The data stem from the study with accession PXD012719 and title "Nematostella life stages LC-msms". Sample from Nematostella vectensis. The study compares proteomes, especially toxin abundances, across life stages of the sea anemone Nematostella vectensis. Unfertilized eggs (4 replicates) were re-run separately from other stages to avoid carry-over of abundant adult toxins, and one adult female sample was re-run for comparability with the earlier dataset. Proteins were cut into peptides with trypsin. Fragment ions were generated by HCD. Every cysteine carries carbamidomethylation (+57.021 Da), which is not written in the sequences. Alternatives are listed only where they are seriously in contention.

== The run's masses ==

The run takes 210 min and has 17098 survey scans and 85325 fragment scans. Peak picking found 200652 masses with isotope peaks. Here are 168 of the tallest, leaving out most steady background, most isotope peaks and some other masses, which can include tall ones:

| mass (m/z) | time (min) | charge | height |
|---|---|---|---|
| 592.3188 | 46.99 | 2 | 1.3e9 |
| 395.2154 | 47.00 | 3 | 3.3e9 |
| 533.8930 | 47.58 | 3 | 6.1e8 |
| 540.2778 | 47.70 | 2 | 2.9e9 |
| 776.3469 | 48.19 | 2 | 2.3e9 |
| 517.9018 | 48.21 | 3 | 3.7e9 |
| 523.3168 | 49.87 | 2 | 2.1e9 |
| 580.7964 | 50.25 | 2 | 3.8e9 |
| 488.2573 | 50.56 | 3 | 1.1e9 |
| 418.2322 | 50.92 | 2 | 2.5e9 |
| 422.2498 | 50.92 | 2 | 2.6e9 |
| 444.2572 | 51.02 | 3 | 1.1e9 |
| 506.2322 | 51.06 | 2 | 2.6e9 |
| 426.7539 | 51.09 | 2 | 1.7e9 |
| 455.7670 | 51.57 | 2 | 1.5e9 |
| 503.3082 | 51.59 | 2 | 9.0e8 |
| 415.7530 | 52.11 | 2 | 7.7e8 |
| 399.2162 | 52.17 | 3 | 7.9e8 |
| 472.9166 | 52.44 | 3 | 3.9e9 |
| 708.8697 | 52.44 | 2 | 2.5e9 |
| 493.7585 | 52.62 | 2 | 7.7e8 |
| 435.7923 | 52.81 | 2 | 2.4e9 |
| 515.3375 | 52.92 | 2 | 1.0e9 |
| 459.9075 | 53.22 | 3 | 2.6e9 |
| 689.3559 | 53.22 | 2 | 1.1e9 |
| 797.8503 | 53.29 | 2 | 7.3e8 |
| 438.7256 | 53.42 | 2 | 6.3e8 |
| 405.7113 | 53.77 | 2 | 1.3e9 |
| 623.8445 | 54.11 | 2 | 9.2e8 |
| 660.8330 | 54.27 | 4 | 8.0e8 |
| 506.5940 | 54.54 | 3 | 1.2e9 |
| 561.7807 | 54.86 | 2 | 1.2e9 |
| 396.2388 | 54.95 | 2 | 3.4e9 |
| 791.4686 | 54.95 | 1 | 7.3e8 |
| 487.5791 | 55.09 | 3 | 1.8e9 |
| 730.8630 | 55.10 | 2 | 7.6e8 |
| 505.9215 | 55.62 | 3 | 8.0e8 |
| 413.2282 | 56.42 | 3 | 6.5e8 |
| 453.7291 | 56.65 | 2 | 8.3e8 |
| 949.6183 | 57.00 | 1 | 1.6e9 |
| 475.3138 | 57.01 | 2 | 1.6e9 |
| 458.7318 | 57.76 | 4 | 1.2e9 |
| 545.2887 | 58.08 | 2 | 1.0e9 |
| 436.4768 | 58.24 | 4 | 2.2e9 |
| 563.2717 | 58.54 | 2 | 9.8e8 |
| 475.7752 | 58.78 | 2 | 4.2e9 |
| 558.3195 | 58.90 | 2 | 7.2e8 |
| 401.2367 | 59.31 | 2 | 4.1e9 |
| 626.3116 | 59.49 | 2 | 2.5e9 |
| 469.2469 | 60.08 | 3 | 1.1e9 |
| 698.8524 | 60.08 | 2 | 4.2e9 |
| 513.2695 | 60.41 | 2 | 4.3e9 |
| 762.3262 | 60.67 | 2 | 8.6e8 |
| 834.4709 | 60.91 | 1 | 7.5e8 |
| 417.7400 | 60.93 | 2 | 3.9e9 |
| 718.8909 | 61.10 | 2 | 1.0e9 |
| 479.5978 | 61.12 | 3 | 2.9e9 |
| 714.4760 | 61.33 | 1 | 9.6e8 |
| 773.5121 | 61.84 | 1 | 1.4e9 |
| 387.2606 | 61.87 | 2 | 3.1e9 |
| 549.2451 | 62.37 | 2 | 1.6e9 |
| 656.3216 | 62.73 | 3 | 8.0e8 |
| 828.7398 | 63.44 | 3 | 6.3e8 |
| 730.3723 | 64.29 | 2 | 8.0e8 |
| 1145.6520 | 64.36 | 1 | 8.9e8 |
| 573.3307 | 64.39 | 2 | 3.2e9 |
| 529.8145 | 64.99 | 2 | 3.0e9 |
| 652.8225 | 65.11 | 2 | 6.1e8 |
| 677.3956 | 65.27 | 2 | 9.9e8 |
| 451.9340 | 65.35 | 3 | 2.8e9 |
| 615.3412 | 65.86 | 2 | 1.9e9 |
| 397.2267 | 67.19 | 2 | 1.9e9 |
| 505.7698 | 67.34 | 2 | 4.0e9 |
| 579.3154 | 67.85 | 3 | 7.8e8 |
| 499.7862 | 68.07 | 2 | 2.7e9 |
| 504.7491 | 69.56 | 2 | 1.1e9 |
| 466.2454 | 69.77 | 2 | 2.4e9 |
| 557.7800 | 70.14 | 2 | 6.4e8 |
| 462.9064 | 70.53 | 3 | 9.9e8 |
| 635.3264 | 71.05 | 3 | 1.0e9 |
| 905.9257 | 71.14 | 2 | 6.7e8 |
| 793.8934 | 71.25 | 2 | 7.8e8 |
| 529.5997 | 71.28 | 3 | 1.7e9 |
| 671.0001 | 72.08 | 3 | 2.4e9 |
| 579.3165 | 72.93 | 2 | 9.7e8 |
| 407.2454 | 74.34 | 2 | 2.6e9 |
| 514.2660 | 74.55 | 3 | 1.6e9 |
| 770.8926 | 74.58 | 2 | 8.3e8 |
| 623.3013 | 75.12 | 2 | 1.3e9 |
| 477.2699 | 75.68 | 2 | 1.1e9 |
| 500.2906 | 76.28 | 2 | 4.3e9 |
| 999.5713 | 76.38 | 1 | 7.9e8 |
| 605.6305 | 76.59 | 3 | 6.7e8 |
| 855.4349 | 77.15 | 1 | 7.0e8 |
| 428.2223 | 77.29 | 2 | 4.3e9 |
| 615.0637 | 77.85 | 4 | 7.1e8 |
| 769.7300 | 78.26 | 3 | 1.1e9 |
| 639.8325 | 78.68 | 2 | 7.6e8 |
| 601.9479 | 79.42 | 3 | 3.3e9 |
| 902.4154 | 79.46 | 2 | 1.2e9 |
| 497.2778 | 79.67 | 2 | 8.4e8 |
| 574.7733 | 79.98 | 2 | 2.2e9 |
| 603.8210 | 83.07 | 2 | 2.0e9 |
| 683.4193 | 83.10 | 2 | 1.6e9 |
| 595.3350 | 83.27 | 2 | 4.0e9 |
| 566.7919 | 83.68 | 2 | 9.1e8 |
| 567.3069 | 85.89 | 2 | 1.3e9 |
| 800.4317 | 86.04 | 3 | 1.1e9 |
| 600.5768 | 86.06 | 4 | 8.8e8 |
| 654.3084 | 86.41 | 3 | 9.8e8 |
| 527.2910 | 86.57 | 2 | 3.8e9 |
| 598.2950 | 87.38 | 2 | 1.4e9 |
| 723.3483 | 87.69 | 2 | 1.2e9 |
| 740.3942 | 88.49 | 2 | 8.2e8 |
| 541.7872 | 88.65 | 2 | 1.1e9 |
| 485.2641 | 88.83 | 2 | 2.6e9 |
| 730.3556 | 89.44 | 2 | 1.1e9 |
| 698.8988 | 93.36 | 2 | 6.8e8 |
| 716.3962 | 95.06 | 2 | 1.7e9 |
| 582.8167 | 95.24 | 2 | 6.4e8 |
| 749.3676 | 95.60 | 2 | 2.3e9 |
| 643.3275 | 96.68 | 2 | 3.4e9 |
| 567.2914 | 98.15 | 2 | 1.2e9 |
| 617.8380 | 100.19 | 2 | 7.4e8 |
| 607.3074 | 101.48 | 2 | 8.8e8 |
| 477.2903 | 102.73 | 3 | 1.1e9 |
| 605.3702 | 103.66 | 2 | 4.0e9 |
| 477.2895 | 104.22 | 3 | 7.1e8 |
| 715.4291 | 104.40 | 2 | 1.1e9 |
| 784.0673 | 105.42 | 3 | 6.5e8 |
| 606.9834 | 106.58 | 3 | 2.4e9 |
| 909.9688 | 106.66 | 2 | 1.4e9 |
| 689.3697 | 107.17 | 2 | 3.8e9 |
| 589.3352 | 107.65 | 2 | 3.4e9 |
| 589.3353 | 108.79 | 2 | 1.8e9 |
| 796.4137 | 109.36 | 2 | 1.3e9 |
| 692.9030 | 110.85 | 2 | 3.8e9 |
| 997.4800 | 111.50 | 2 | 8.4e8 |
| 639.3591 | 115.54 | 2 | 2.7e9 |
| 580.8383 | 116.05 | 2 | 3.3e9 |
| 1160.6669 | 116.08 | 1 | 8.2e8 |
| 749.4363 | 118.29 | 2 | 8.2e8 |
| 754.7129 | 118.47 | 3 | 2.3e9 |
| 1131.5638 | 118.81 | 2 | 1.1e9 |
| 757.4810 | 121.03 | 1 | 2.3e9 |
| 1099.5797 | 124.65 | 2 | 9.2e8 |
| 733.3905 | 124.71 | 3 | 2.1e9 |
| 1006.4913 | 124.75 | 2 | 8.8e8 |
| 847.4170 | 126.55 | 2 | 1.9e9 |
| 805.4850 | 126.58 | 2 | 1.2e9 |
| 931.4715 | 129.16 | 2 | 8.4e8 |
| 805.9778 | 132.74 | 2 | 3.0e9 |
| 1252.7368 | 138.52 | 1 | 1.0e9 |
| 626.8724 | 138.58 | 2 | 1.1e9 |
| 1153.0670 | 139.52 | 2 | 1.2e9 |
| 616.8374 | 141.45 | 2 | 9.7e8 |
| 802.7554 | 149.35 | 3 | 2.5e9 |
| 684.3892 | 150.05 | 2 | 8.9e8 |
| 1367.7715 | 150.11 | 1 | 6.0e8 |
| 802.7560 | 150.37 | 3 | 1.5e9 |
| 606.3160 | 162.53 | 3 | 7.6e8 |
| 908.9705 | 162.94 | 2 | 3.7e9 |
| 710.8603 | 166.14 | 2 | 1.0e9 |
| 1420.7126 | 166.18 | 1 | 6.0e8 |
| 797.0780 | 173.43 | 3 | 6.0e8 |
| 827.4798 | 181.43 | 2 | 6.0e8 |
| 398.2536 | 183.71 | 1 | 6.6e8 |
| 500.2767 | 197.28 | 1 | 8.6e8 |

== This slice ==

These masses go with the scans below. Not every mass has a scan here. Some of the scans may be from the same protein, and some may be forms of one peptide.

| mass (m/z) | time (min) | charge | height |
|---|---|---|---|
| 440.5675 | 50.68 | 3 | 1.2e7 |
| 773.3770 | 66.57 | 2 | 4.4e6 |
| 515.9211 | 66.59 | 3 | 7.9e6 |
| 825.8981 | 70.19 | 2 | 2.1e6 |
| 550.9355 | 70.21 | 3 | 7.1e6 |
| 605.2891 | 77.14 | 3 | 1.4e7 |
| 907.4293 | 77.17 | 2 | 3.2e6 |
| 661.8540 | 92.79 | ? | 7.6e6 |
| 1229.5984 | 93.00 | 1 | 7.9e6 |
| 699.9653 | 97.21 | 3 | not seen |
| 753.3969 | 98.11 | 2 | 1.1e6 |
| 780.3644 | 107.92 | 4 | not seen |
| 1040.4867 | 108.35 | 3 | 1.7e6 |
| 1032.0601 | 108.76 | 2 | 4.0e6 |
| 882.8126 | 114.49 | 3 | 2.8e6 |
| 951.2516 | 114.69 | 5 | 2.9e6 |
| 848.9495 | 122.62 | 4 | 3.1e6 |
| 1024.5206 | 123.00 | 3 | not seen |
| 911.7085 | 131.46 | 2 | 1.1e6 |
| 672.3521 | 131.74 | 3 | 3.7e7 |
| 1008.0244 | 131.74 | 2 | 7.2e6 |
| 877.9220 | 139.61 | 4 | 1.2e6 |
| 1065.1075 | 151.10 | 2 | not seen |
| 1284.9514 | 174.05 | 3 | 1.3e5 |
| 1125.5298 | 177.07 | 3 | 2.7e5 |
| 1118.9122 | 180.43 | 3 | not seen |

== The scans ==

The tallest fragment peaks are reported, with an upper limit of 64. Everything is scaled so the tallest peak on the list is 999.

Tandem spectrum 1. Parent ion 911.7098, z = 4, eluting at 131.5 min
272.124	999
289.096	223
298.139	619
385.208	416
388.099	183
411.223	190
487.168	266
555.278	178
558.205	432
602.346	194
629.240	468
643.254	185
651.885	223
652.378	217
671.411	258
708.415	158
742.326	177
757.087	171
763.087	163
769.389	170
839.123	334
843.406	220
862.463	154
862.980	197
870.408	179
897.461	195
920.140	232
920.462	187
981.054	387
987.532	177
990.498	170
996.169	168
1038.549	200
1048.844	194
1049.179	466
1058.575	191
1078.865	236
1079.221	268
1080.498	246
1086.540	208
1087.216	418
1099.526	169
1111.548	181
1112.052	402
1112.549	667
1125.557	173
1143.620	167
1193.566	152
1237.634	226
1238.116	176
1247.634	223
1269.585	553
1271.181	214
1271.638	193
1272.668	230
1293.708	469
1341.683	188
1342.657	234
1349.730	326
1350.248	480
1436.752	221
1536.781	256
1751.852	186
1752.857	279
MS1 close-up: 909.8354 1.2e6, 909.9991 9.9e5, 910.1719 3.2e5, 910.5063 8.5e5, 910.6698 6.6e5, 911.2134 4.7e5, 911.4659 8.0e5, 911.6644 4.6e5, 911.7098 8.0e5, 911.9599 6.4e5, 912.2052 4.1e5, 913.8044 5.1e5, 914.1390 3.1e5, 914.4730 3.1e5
Proposed sequence: DGVLLCQVANVLHPGAVVDVGMKPQMSQFMCLK picked at isotope +2 [55%]; other [45%]
Identified fragments:
b3: 272.124
b4: 385.208
y17-H2O++: 990.498
y28+++: 1048.844
y28+++ M+1: 1049.179
y29+++: 1086.540
y20++: 1112.052
y20++ M+1: 1112.549
y10: 1269.585

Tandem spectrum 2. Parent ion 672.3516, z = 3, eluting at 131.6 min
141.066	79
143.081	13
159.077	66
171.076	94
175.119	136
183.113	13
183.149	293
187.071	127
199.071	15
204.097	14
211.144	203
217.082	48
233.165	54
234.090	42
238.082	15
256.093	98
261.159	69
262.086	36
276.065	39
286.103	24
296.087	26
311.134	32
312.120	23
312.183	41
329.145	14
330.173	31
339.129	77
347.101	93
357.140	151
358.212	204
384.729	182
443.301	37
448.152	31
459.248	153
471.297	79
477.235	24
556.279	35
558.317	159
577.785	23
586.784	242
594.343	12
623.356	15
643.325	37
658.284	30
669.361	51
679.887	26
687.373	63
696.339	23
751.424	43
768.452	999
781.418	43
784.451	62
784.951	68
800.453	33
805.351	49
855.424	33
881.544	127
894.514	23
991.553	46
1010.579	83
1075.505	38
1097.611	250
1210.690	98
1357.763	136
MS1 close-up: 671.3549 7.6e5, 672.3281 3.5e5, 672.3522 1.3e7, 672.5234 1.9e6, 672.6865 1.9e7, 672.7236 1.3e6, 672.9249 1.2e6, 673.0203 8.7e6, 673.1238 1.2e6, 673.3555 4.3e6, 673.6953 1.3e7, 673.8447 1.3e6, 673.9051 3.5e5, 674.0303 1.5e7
Proposed sequence: ADCTPIFLSEIPLVFHR [99%]
Identified fragments:
a2: 159.077
y1: 175.119
int. PI-CO: 183.149
b2: 187.071
int. SE-H2O: 199.071
int. PI: 211.144
int. SE: 217.082
int. IF-CO: 233.165
int. CT-CO: 234.090
int. IF: 261.159
int. CT: 262.086
int. DC: 276.065
y2: 312.183
b3: 347.101
int. PIF: 358.212
y6++: 384.729
b4: 448.152
y3: 459.248
int. PIFL: 471.297
int. FLSE: 477.235
y4: 558.317
int. PLVFH: 594.343
b6: 658.284
int. PIFLSE: 687.373
y6-NH3: 751.424
y6: 768.452
y13++: 784.451
y13++ M+1: 784.951
b7: 805.351
y7: 881.544
y8: 1010.579
y9: 1097.611
y10: 1210.690
y11: 1357.763

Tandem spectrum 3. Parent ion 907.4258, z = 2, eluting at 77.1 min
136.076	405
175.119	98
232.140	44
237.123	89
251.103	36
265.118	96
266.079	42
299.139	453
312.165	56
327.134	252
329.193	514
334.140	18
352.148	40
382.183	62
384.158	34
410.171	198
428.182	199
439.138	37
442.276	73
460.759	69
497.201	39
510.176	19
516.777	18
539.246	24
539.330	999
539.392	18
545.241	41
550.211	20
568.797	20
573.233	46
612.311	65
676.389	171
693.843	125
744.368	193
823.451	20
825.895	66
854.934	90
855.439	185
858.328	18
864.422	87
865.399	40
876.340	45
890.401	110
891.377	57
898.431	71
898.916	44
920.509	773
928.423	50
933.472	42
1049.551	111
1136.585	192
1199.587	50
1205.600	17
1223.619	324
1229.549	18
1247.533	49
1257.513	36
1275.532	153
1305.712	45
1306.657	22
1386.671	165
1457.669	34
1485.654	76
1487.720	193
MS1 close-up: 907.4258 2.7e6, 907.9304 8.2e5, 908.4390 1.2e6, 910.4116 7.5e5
Proposed sequence: YYTYSSEPFHPLPGR [99%]
Identified fragments:
imm(Y): 136.076
y1: 175.119
y2: 232.140
int. YT-CO: 237.123
int. YS: 251.103
int. YT: 265.118
a2: 299.139
y3-NH3: 312.165
b2: 327.134
y3: 329.193
int. TYS-H2O: 334.140
int. TYS: 352.148
b3-H2O: 410.171
b3: 428.182
y4: 442.276
y8++: 460.759
y5: 539.330
y10++: 568.797
b4-H2O: 573.233
y11++: 612.311
y6: 676.389
y12++: 693.843
y13++: 744.368
y7: 823.451
y14++: 825.895
b7-H2O: 876.340
p-H2O++: 898.431
p-NH3++: 898.916
y8: 920.509
y9: 1049.551
y10: 1136.585
y11-H2O: 1205.600
y11: 1223.619
a10: 1247.533
b10-H2O: 1257.513
b10: 1275.532
y12: 1386.671
y13: 1487.720

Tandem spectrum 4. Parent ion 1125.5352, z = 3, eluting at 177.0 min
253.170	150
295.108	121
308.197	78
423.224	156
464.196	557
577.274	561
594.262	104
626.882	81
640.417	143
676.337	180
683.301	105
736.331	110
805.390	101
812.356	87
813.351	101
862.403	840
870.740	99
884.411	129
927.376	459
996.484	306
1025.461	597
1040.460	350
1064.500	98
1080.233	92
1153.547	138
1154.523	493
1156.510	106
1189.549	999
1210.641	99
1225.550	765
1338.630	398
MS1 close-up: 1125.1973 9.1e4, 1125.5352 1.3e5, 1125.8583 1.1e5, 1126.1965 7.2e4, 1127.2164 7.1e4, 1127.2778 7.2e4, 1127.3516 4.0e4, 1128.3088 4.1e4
Proposed sequence: YMEAVAAFLPPIDEMEDIIAEYGEVLCER picked at isotope +1 [90%]
Identified fragments:
b2: 295.108
int. LPP: 308.197
int. PPID: 423.224
y3: 464.196
y4: 577.274
b5: 594.262
y5: 676.337
int. PPIDEM: 683.301
b7: 736.331
y6: 805.390
y7: 862.403
b9: 996.484
y8: 1025.461
y9: 1154.523
y20++: 1189.549
y10: 1225.550
y11: 1338.630

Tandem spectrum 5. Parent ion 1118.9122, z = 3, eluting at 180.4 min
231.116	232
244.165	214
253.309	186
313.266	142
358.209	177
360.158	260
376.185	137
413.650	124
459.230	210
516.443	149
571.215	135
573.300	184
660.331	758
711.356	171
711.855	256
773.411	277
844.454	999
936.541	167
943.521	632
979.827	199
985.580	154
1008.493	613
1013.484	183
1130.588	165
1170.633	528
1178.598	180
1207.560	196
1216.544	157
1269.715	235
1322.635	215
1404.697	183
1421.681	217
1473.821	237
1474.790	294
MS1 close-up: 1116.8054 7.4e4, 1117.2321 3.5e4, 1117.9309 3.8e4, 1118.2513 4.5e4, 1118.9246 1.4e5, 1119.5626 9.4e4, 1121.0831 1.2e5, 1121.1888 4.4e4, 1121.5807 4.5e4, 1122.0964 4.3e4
Proposed sequence: VFEFIDNNPFVVMLDVGFVNLVAISSQNPK picked at isotope +2 [75%]; VFEFIDN[Deamidated]NPFVVMLDVGFVNLVAISSQNPK picked at isotope +1 [5%]; VFEFIDNN[Deamidated]PFVVMLDVGFVNLVAISSQNPK picked at isotope +1 [5%]
The extra dalton could be deamidation or an isotope peak.
Identified fragments for the leading candidate:
int. VM: 231.116
y2: 244.165
y3: 358.209
int. MLD: 360.158
b3: 376.185
int. VMLD: 459.230
y5: 573.300
y6: 660.331
y7: 773.411
y8: 844.454
y9: 943.521
y21-NH3++: 1130.588
y11: 1170.633
y12: 1269.715
b11: 1322.635
b12-NH3: 1404.697
y14: 1473.821

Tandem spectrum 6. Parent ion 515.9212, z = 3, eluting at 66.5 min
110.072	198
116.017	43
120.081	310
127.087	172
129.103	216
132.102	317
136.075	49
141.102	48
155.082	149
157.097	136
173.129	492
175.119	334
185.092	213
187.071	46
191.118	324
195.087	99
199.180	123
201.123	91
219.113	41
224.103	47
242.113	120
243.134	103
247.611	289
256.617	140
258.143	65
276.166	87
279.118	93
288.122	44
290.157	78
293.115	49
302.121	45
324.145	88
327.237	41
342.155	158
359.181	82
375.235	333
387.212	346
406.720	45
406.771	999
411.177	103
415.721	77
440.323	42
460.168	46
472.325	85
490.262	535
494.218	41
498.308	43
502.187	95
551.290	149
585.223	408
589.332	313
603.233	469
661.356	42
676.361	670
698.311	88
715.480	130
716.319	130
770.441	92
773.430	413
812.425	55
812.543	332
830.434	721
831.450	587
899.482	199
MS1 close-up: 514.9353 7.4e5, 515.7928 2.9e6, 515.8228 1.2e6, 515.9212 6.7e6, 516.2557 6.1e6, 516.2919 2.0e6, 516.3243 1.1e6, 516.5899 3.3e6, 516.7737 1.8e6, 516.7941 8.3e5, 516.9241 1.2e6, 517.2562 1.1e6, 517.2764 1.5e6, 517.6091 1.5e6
Proposed sequence: HGFCTLGPSVDVTR [99%]
Identified fragments:
imm(H): 110.072
imm(F): 120.081
int. GP-CO: 127.087
int. GP: 155.082
int. PS-CO: 157.097
int. VT-CO: 173.129
y1: 175.119
int. PS: 185.092
b2: 195.087
int. VT: 201.123
int. GPS-H2O: 224.103
int. GPS: 242.113
y2: 276.166
b5-H2O++: 293.115
b5++: 302.121
b3-H2O: 324.145
b3: 342.155
y3: 375.235
y7++: 387.212
y8-H2O++: 406.720
y8++: 415.721
y4: 490.262
b4: 502.187
b5-H2O: 585.223
y5: 589.332
b5: 603.233
y6: 676.361
b6-H2O: 698.311
b6: 716.319
y8-H2O: 812.425
y8: 830.434

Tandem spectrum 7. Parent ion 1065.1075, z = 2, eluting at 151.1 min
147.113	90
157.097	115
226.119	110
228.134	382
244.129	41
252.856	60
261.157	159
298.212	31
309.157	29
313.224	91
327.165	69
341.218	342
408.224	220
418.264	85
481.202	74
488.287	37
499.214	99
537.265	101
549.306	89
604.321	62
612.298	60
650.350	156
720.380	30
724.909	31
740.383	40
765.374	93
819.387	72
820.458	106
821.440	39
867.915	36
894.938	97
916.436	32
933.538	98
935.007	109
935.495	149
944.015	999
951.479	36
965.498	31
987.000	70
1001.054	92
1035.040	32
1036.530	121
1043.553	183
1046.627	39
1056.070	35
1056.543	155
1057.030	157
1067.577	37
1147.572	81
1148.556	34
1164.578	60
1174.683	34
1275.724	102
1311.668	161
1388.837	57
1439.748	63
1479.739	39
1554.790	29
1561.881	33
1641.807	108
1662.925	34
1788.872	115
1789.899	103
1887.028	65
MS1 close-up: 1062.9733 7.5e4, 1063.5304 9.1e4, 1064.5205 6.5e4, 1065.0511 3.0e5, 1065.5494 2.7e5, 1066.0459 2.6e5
Proposed sequence: no reliable match

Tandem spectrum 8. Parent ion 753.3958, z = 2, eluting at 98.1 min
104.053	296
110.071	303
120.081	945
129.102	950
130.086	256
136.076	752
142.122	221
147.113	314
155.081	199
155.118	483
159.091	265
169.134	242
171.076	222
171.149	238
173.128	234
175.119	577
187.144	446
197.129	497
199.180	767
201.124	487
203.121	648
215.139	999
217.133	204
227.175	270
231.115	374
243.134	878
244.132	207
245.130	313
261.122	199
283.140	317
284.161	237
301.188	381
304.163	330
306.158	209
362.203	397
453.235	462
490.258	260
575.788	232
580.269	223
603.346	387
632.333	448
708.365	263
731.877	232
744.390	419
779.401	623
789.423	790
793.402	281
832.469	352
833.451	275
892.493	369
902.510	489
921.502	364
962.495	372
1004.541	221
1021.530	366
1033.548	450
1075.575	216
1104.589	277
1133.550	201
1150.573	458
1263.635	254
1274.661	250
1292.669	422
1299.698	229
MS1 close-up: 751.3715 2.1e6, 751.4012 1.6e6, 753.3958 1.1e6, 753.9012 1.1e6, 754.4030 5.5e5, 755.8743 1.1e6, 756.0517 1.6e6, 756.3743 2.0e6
Proposed sequence: ELIEEIAKFEER [99%]
Identified fragments:
imm(F): 120.081
y1: 175.119
a2: 215.139
b2: 243.134
y2: 304.163
y9++: 575.788
y4: 580.269
y10++: 632.333
y5: 708.365
p-H2O++: 744.390
y6: 779.401
y7: 892.493
y8: 1021.530
y9-NH3: 1133.550
y9: 1150.573
y10: 1263.635
Apparently also in the isolation window: LTSTAMLWLQTNK/2 at m/z 753.90, with y1 147.113, y3 362.203, y4 490.258, y5 603.346, y6 789.423, y7 902.510, y8 1033.548, y9 1104.589, y11 1292.669

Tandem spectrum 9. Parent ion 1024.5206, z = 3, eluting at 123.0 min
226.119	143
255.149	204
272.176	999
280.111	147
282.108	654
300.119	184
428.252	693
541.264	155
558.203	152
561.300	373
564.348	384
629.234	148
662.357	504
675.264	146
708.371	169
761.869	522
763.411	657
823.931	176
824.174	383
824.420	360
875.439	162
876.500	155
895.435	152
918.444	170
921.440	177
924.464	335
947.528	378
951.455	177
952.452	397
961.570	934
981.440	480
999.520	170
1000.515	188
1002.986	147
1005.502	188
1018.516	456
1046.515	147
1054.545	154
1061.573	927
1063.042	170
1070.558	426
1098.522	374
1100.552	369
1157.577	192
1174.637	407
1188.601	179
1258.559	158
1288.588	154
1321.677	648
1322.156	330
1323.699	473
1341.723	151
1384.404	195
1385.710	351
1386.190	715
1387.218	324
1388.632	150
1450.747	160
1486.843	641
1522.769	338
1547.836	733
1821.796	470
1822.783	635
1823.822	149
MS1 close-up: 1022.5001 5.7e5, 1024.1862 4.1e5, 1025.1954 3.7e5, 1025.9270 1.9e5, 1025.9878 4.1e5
Proposed sequence: WIKDNVDASLHDQPEFINAITTCILR picked at isotope +2 [85%]; other [15%]
Identified fragments:
a2: 272.176
y5: 662.357
b13++: 761.869
y6: 763.411
y7: 876.500
b8-H2O: 924.464
y8: 947.528
y9: 1061.573
y20++: 1157.577
y24++: 1385.710
y12: 1450.747
y13: 1547.836

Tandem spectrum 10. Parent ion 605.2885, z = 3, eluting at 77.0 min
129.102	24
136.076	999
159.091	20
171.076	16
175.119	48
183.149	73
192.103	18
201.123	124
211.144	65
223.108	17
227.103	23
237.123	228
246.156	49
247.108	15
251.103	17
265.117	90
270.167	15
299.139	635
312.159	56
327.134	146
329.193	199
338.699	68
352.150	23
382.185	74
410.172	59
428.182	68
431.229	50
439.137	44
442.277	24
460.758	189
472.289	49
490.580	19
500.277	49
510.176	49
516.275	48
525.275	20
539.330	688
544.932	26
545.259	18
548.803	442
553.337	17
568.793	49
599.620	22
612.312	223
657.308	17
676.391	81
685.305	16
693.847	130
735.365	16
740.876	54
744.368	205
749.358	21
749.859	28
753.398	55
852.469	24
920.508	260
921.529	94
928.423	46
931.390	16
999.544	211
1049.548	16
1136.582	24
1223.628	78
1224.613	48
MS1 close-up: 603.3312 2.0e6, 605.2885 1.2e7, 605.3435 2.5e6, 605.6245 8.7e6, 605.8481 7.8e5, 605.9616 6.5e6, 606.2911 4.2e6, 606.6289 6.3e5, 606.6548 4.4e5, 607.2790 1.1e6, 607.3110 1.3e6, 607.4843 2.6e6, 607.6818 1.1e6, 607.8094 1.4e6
The same neutral mass as scan 3, in a different charge state and at about the same time. The peaks in common include scan 3's y8++, y9, y10, y10++, y11, y11++, y12++ and y13++.
Proposed sequence: YYTYSSEPFHPLPGR [99%]
Identified fragments:
imm(Y): 136.076
y1: 175.119
int. PL-CO: 183.149
int. PL: 211.144
int. YS-CO: 223.108
int. EP: 227.103
int. YT-CO: 237.123
int. YT-H2O: 247.108
int. YS: 251.103
int. YT: 265.117
y5++: 270.167
a2: 299.139
b2: 327.134
y3: 329.193
y6++: 338.699
int. TYS: 352.150
int. PFH: 382.185
b3-H2O: 410.172
b3: 428.182
y4: 442.277
y8++: 460.758
y9-H2O++: 516.275
y9++: 525.275
y5: 539.330
y10++: 568.793
p-NH3+++: 599.620
y11++: 612.312
y6: 676.391
y12++: 693.847
y13-H2O++: 735.365
y13++: 744.368
y8: 920.508
y9: 1049.548
y10: 1136.582
y11: 1223.628

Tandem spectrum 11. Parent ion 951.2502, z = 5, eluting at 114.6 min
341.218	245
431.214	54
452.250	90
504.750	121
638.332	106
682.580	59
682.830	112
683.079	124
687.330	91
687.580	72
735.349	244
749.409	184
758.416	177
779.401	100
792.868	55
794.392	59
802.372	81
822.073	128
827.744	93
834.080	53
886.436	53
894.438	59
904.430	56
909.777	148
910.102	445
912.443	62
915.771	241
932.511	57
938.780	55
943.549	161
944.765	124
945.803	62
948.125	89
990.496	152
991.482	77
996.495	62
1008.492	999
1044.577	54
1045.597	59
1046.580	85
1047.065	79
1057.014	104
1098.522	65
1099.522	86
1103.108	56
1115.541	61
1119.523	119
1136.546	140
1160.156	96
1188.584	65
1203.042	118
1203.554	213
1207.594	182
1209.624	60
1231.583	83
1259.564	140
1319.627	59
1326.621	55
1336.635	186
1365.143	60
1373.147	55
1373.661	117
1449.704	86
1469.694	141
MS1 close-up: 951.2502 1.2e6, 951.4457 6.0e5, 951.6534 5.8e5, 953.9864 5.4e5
Proposed sequence: unassigned

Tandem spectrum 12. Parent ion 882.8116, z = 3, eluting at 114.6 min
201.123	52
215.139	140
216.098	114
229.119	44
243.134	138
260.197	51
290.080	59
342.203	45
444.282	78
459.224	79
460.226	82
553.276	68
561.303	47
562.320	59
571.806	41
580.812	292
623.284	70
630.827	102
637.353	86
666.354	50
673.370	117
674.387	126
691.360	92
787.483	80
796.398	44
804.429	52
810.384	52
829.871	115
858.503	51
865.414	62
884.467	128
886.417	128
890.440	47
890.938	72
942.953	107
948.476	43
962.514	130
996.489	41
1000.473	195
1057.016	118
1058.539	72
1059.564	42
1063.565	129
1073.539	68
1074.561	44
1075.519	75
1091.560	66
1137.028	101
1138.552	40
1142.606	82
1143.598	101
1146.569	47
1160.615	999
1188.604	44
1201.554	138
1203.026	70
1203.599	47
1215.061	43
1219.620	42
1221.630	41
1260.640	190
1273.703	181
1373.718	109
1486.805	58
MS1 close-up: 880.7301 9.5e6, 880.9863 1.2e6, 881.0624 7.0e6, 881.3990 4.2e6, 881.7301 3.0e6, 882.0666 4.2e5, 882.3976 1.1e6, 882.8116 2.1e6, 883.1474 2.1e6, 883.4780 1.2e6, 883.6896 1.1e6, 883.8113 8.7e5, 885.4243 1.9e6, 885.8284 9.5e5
Proposed sequence: none found

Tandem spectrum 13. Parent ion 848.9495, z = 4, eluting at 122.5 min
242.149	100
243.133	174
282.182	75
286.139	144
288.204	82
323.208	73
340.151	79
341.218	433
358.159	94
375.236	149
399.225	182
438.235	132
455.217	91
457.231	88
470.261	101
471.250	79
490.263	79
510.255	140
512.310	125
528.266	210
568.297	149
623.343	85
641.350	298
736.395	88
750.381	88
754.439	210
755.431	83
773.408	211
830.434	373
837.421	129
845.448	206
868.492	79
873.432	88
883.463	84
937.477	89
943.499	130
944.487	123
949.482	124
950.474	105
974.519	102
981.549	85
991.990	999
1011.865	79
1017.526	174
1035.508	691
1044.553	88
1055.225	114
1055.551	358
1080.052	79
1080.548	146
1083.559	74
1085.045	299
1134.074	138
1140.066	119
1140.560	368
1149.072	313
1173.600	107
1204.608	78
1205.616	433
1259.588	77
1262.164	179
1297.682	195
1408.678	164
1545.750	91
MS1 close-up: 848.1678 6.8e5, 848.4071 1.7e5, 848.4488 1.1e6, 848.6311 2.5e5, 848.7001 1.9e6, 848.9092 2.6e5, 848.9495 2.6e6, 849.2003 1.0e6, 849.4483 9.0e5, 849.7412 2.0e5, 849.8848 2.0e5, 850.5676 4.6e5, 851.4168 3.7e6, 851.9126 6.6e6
Proposed sequence: NLIELDVALIQVSPPDKHGFCTLGPSVDVTR picked at isotope +2 [99%]
Identified fragments:
int. IQ: 242.149
int. IE: 243.133
int. DVA: 286.139
b3-H2O: 323.208
int. ELD-H2O: 340.151
b3: 341.218
int. ELD: 358.159
y3: 375.236
int. LDVA: 399.225
int. PPDK: 438.235
int. ELDV: 457.231
b4: 470.261
y4: 490.263
y7: 773.408
y8: 830.434
y15++: 837.421
b8: 868.492
y27+++: 974.519
b9: 981.549
y18++: 991.990
y28+++: 1017.526
y19++: 1035.508
y10: 1044.553
y29+++: 1055.225
y29+++ M+1: 1055.551
y20++: 1085.045
y21-H2O++: 1140.066
y21-NH3++: 1140.560
y21++: 1149.072
y11: 1204.608
y22++: 1205.616
y23++: 1262.164
y24++: 1297.682
y13: 1408.678
y14: 1545.750

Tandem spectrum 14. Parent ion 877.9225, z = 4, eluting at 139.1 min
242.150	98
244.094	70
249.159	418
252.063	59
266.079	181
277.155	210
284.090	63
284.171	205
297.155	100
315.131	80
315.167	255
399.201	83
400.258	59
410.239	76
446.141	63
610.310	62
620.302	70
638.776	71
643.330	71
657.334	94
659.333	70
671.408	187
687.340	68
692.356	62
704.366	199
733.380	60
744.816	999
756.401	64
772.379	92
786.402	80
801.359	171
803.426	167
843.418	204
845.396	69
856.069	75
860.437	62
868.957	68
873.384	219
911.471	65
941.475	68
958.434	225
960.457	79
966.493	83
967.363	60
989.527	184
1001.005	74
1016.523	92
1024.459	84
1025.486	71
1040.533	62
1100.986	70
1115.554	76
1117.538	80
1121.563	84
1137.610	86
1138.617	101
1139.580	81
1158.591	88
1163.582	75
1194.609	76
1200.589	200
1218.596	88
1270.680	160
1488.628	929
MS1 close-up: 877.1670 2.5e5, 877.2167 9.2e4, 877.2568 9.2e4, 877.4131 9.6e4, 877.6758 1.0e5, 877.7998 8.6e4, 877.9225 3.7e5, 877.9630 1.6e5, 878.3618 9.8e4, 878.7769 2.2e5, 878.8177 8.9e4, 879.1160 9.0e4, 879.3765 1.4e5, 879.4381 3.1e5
Proposed sequence: YIAENLVADGATLQMGIGSIPDCCLAELMDHK picked at isotope +3 [90%]
Identified fragments:
int. LQ: 242.150
int. EN: 244.094
a2: 249.159
b2: 277.155
y2: 284.171
int. AEN: 315.131
int. GIGS: 315.167
y3: 399.201
y10++: 638.776
y5: 643.330
b6-NH3: 687.340
b6: 704.366
y12++: 744.816
y6: 772.379
b7-NH3: 786.402
y13++: 801.359
b7: 803.426
y15++: 873.384
y17++: 958.434
b11: 1117.538
b12-H2O: 1200.589
b12: 1218.596
y12: 1488.628

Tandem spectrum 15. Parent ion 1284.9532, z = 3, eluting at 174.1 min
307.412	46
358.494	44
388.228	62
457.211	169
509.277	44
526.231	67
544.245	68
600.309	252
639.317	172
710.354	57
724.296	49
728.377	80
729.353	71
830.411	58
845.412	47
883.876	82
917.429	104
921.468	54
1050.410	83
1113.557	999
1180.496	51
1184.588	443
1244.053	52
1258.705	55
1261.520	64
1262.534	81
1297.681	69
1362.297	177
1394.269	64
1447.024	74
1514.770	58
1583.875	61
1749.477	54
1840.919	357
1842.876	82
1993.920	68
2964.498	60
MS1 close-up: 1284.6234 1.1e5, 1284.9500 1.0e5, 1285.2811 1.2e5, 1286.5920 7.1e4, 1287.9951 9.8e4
Proposed sequence: FQECNEELQTWFTAIIPVMESLAPVSTEPDNVR picked at isotope +2 [90%]
Identified fragments:
y3: 388.228
int. PVME: 457.211
int. PVMES: 544.245
y5: 600.309
y6: 729.353
y7: 830.411
y8: 917.429
b8: 1050.410
y10: 1113.557
y11: 1184.588
b10-H2O: 1261.520
y12: 1297.681
y17: 1840.919
b16-NH3: 1993.920

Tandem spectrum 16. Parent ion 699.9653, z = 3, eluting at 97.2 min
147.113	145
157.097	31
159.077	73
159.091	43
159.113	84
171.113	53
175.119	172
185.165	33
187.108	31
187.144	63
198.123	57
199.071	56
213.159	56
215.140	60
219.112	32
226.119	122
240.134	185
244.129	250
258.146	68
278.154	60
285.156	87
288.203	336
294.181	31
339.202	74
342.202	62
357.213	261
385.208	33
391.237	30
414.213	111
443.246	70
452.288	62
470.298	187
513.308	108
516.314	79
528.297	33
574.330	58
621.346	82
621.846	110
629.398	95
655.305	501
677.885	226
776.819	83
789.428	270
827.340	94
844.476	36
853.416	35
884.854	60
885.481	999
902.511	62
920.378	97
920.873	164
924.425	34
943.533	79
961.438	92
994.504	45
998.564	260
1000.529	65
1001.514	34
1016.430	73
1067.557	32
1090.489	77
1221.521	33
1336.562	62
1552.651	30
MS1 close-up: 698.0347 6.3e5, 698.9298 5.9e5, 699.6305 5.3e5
Proposed sequence: ASVADTSEDMECLCHLMK picked at isotope +1 [99%]
Identified fragments:
y1: 147.113
b2: 159.077
b3-H2O: 240.134
b3: 258.146
y2: 278.154
y3: 391.237
y4: 528.297
y12++: 776.819
y13++: 827.340
y14++: 884.854
y15++: 920.378
y15++ M+1: 920.873
y7: 961.438
y8: 1090.489
y9: 1221.521
y10: 1336.562

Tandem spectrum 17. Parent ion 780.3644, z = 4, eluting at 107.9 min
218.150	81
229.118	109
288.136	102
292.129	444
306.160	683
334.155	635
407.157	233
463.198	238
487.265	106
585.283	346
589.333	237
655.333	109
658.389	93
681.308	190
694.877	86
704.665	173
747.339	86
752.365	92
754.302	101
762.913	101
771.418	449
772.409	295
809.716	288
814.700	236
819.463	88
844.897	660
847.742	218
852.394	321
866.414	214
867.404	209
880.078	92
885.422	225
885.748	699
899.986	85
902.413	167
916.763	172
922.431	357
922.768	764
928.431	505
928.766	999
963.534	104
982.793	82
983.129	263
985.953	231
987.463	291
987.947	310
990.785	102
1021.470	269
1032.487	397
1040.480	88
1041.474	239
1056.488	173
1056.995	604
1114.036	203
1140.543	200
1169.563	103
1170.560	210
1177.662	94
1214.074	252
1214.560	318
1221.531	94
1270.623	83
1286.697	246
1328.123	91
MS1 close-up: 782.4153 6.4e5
Proposed sequence: TAYQDLSNLAAECEKDLSDKEDYIQAK [90%]
Identified fragments:
y2: 218.150
int. YQD: 407.157
y11++: 655.333
y17+++: 681.308
y21+++: 809.716
y7: 866.414
y23+++: 885.748
y24+++: 928.431
y24+++ M+1: 928.766
y25+++: 982.793
y25+++ M+1: 983.129
y16++: 985.953
y17++: 1021.470
y18++: 1056.995
y20++: 1170.560
y21++: 1214.074
y22++: 1270.623
y23++: 1328.123

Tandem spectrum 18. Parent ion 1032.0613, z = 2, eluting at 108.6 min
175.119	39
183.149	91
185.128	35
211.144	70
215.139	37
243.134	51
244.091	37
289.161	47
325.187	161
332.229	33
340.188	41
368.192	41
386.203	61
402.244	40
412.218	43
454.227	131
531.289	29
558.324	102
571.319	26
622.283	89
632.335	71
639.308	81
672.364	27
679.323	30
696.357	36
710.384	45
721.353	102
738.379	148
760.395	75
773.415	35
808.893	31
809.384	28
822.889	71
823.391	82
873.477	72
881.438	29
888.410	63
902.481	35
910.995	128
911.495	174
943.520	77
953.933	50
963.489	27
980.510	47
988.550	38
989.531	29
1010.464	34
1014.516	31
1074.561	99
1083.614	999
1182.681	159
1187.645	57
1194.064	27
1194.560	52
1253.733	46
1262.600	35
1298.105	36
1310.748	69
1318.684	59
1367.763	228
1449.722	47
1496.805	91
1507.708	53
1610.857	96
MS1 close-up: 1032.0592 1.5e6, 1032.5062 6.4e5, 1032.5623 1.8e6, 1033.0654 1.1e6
Proposed sequence: LEPLNEGGAVPLLQTEINR [99%]
Identified fragments:
y1: 175.119
int. PL-CO: 183.149
int. PL: 211.144
a2: 215.139
b2: 243.134
int. NE: 244.091
y2: 289.161
int. PLN: 325.187
b3: 340.188
y3: 402.244
int. EPLN: 454.227
y4: 531.289
y5: 632.335
b6-NH3: 679.323
b6: 696.357
y6: 760.395
y7: 873.477
b9: 881.438
y17-NH3++: 902.481
y17++: 910.995
y17++ M+1: 911.495
b10-NH3: 963.489
b10: 980.510
y9: 1083.614
y10: 1182.681
y11: 1253.733
y12: 1310.748
y13: 1367.763
y14: 1496.805
y15: 1610.857

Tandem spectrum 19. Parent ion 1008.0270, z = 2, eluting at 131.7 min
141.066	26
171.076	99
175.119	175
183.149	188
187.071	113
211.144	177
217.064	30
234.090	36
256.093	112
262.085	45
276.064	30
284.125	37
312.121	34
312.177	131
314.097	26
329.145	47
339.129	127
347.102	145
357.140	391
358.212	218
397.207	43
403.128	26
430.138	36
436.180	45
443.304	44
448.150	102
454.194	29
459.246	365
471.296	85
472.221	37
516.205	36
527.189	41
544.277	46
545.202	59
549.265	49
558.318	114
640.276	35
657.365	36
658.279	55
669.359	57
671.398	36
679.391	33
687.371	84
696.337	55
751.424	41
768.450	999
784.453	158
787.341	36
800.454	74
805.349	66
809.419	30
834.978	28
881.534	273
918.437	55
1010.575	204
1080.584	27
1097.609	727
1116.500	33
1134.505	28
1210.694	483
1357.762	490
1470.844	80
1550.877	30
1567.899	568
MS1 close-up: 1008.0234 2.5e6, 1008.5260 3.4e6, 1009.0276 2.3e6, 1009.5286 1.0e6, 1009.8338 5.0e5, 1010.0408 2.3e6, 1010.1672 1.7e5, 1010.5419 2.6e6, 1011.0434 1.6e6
The same neutral mass as scan 2, in a different charge state and at about the same time. The peaks in common include scan 2's y4, y6, y7, y8, y9, y10, y11 and y13++.
Proposed sequence: ADCTPIFLSEIPLVFHR [99%]
Identified fragments:
y1: 175.119
int. PI-CO: 183.149
b2: 187.071
int. PI: 211.144
int. CT-CO: 234.090
int. CT: 262.085
int. DC: 276.064
y2: 312.177
b3: 347.102
int. PIF: 358.212
b4-H2O: 430.138
b4: 448.150
y3: 459.246
int. PIFL: 471.296
int. CTPI: 472.221
b5-H2O: 527.189
b5: 545.202
y4: 558.318
b6-H2O: 640.276
y5: 671.398
y11++: 679.391
int. PIFLSE: 687.371
y6-NH3: 751.424
y6: 768.450
y13++: 784.453
b7-H2O: 787.341
b7: 805.349
y14++: 834.978
y7: 881.534
b8: 918.437
y8: 1010.575
y9-NH3: 1080.584
y9: 1097.609
b10-H2O: 1116.500
b10: 1134.505
y10: 1210.694
y11: 1357.762
y12: 1470.844
y13-NH3: 1550.877
y13: 1567.899

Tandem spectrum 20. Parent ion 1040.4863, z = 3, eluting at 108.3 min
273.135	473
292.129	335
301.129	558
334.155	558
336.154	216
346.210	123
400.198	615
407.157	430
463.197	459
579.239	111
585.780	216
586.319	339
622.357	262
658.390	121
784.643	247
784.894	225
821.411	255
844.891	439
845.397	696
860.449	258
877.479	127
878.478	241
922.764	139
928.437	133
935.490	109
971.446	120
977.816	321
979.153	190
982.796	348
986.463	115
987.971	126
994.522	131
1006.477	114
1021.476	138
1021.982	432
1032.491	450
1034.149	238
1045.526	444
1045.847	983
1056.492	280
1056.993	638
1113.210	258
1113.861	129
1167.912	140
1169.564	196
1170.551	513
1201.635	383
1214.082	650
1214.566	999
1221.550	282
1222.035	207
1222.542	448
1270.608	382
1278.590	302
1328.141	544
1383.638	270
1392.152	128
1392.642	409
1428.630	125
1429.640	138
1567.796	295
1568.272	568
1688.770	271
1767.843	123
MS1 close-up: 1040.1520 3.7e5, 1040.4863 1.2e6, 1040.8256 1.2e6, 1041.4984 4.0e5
Proposed sequence: TAYQDLSNLAAECEKDLSDKEDYIQAK picked at isotope +1 [90%]
Identified fragments:
b3: 336.154
y3: 346.210
int. YQD: 407.157
b5: 579.239
y5: 622.357
y24+++: 928.437
y25+++: 982.796
y8: 994.522
b9: 1006.477
y17++: 1021.476
y17++ M+1: 1021.982
p-H2O+++: 1034.149
y18++: 1056.993
y20++: 1170.551
y21++: 1214.082
y22++: 1270.608
y23++: 1328.141
y24-NH3++: 1383.638
y24++: 1392.152

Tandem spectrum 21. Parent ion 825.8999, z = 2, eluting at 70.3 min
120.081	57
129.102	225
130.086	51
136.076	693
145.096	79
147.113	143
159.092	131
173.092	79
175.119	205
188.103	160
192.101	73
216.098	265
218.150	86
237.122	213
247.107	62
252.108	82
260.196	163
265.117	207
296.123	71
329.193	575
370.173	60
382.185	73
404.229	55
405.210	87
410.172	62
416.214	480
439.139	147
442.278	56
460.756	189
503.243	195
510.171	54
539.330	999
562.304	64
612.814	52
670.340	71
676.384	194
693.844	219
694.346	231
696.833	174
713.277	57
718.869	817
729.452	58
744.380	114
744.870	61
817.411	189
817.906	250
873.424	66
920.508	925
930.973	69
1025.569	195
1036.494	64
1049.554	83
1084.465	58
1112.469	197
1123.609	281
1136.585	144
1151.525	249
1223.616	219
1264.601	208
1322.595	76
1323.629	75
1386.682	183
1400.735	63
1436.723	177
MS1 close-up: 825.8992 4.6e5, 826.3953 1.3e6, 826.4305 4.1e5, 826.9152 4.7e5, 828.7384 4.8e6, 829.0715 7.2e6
Compared with scan 3, the neutral mass is about 163.05 Da lighter. The peaks in common include that scan's y6, y8, y8++, y9, y10, y11, y12 and y12++. Moved by the same mass: that scan's b10 to 1112.469 (b9 here).
Proposed sequence: YTYSSEPFHPLPGR [99%]
Identified fragments:
imm(F): 120.081
imm(Y): 136.076
y1: 175.119
a2: 237.122
b2-H2O: 247.107
b2: 265.117
y3: 329.193
int. PFH: 382.185
b3-H2O: 410.172
y4: 442.278
y8++: 460.756
y5: 539.330
y6: 676.384
y12++: 693.844
y12++ M+1: 694.346
b6-H2O: 713.277
y8: 920.508
y9: 1049.554
b9: 1112.469
y10: 1136.585
y11: 1223.616
b11: 1322.595
y12: 1386.682

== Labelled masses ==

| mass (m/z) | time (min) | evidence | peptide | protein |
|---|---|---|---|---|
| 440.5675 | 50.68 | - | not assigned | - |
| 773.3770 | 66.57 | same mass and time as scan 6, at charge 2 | HGFCTLGPSVDVTR | Uncharacterized protein (A7SYK6) |
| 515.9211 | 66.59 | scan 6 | HGFCTLGPSVDVTR | Uncharacterized protein (A7SYK6) |
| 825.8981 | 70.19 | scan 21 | YTYSSEPFHPLPGR | Uncharacterized protein (A7SYK6) |
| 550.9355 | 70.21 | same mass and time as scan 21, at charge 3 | YTYSSEPFHPLPGR | Uncharacterized protein (A7SYK6) |
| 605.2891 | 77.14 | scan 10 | YYTYSSEPFHPLPGR | Uncharacterized protein (A7SYK6) |
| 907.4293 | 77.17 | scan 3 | YYTYSSEPFHPLPGR | Uncharacterized protein (A7SYK6) |
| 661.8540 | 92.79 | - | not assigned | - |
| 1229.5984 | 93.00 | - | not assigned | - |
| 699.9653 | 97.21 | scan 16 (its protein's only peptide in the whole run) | ASVADTSEDMECLCHLMK picked at isotope +1 | Eukaryotic translation initiation factor 4 gamma 2 (A7SX49) (rests on one peptide) |
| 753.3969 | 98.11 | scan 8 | ELIEEIAKFEER | Leucine zipper transcription factor-like protein 1 (A7RRK9) |
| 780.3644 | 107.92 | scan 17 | TAYQDLSNLAAECEKDLSDKEDYIQAK | Tubulin-specific chaperone A (A7S1Y3) |
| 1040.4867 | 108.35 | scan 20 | TAYQDLSNLAAECEKDLSDKEDYIQAK picked at isotope +1 | Tubulin-specific chaperone A (A7S1Y3) |
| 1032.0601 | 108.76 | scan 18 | LEPLNEGGAVPLLQTEINR | Leucine zipper transcription factor-like protein 1 (A7RRK9) |
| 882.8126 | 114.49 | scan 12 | not assigned | - |
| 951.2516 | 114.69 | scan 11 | not assigned | - |
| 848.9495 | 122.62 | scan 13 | NLIELDVALIQVSPPDKHGFCTLGPSVDVTR picked at isotope +2 | Uncharacterized protein (A7SYK6) |
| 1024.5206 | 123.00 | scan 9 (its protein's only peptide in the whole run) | WIKDNVDASLHDQPEFINAITTCILR picked at isotope +2 | Eukaryotic translation initiation factor 4 gamma 2 (A7SX49) (rests on one peptide) |
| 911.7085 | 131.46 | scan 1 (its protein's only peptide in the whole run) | DGVLLCQVANVLHPGAVVDVGMKPQMSQFMCLK picked at isotope +2 (uncertain) | Uncharacterized protein (A7T185), if the peptide is right (rests on one peptide) |
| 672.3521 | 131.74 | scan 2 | ADCTPIFLSEIPLVFHR | Uncharacterized protein (A7SYK6) |
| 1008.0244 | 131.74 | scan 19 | ADCTPIFLSEIPLVFHR | Uncharacterized protein (A7SYK6) |
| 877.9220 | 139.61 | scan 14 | YIAENLVADGATLQMGIGSIPDCCLAELMDHK picked at isotope +3 | Uncharacterized protein (A7SYK6) |
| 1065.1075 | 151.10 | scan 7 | not assigned | - |
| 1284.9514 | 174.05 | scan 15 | FQECNEELQTWFTAIIPVMESLAPVSTEPDNVR picked at isotope +2 | Uncharacterized protein (A7T734) |
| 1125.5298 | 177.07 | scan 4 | YMEAVAAFLPPIDEMEDIIAEYGEVLCER picked at isotope +1 | Uncharacterized protein (A7T734) |
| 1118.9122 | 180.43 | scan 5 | VFEFIDNNPFVVMLDVGFVNLVAISSQNPK picked at isotope +2 (uncertain) | Uncharacterized protein (A7SYK6) |

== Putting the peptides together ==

- Scans 2, 3, 5, 6, 10, 13, 14, 19 and 21: 7 peptides of Uncharacterized protein (NEMVEDRAFT_v1g237598, A7SYK6). These scans cover residues 41-55, 145-192, 251-282 and 327-356 of its 488 residues.
- Scans 4 and 15: 2 peptides of Uncharacterized protein (NEMVEDRAFT_v1g223229, A7T734). These scans cover residues 71-99 and 725-757 of its 1046 residues.
- Scans 8 and 18: 2 peptides of Leucine zipper transcription factor-like protein 1 (NEMVEDRAFT_v1g91032, A7RRK9). These scans cover residues 107-118 and 140-158 of its 297 residues.
- Scans 9 and 16: 2 peptides of Eukaryotic translation initiation factor 4 gamma 2 (NEMVEDRAFT_v1g218869, A7SX49). These scans cover residues 226-243 and 722-747 of its 875 residues.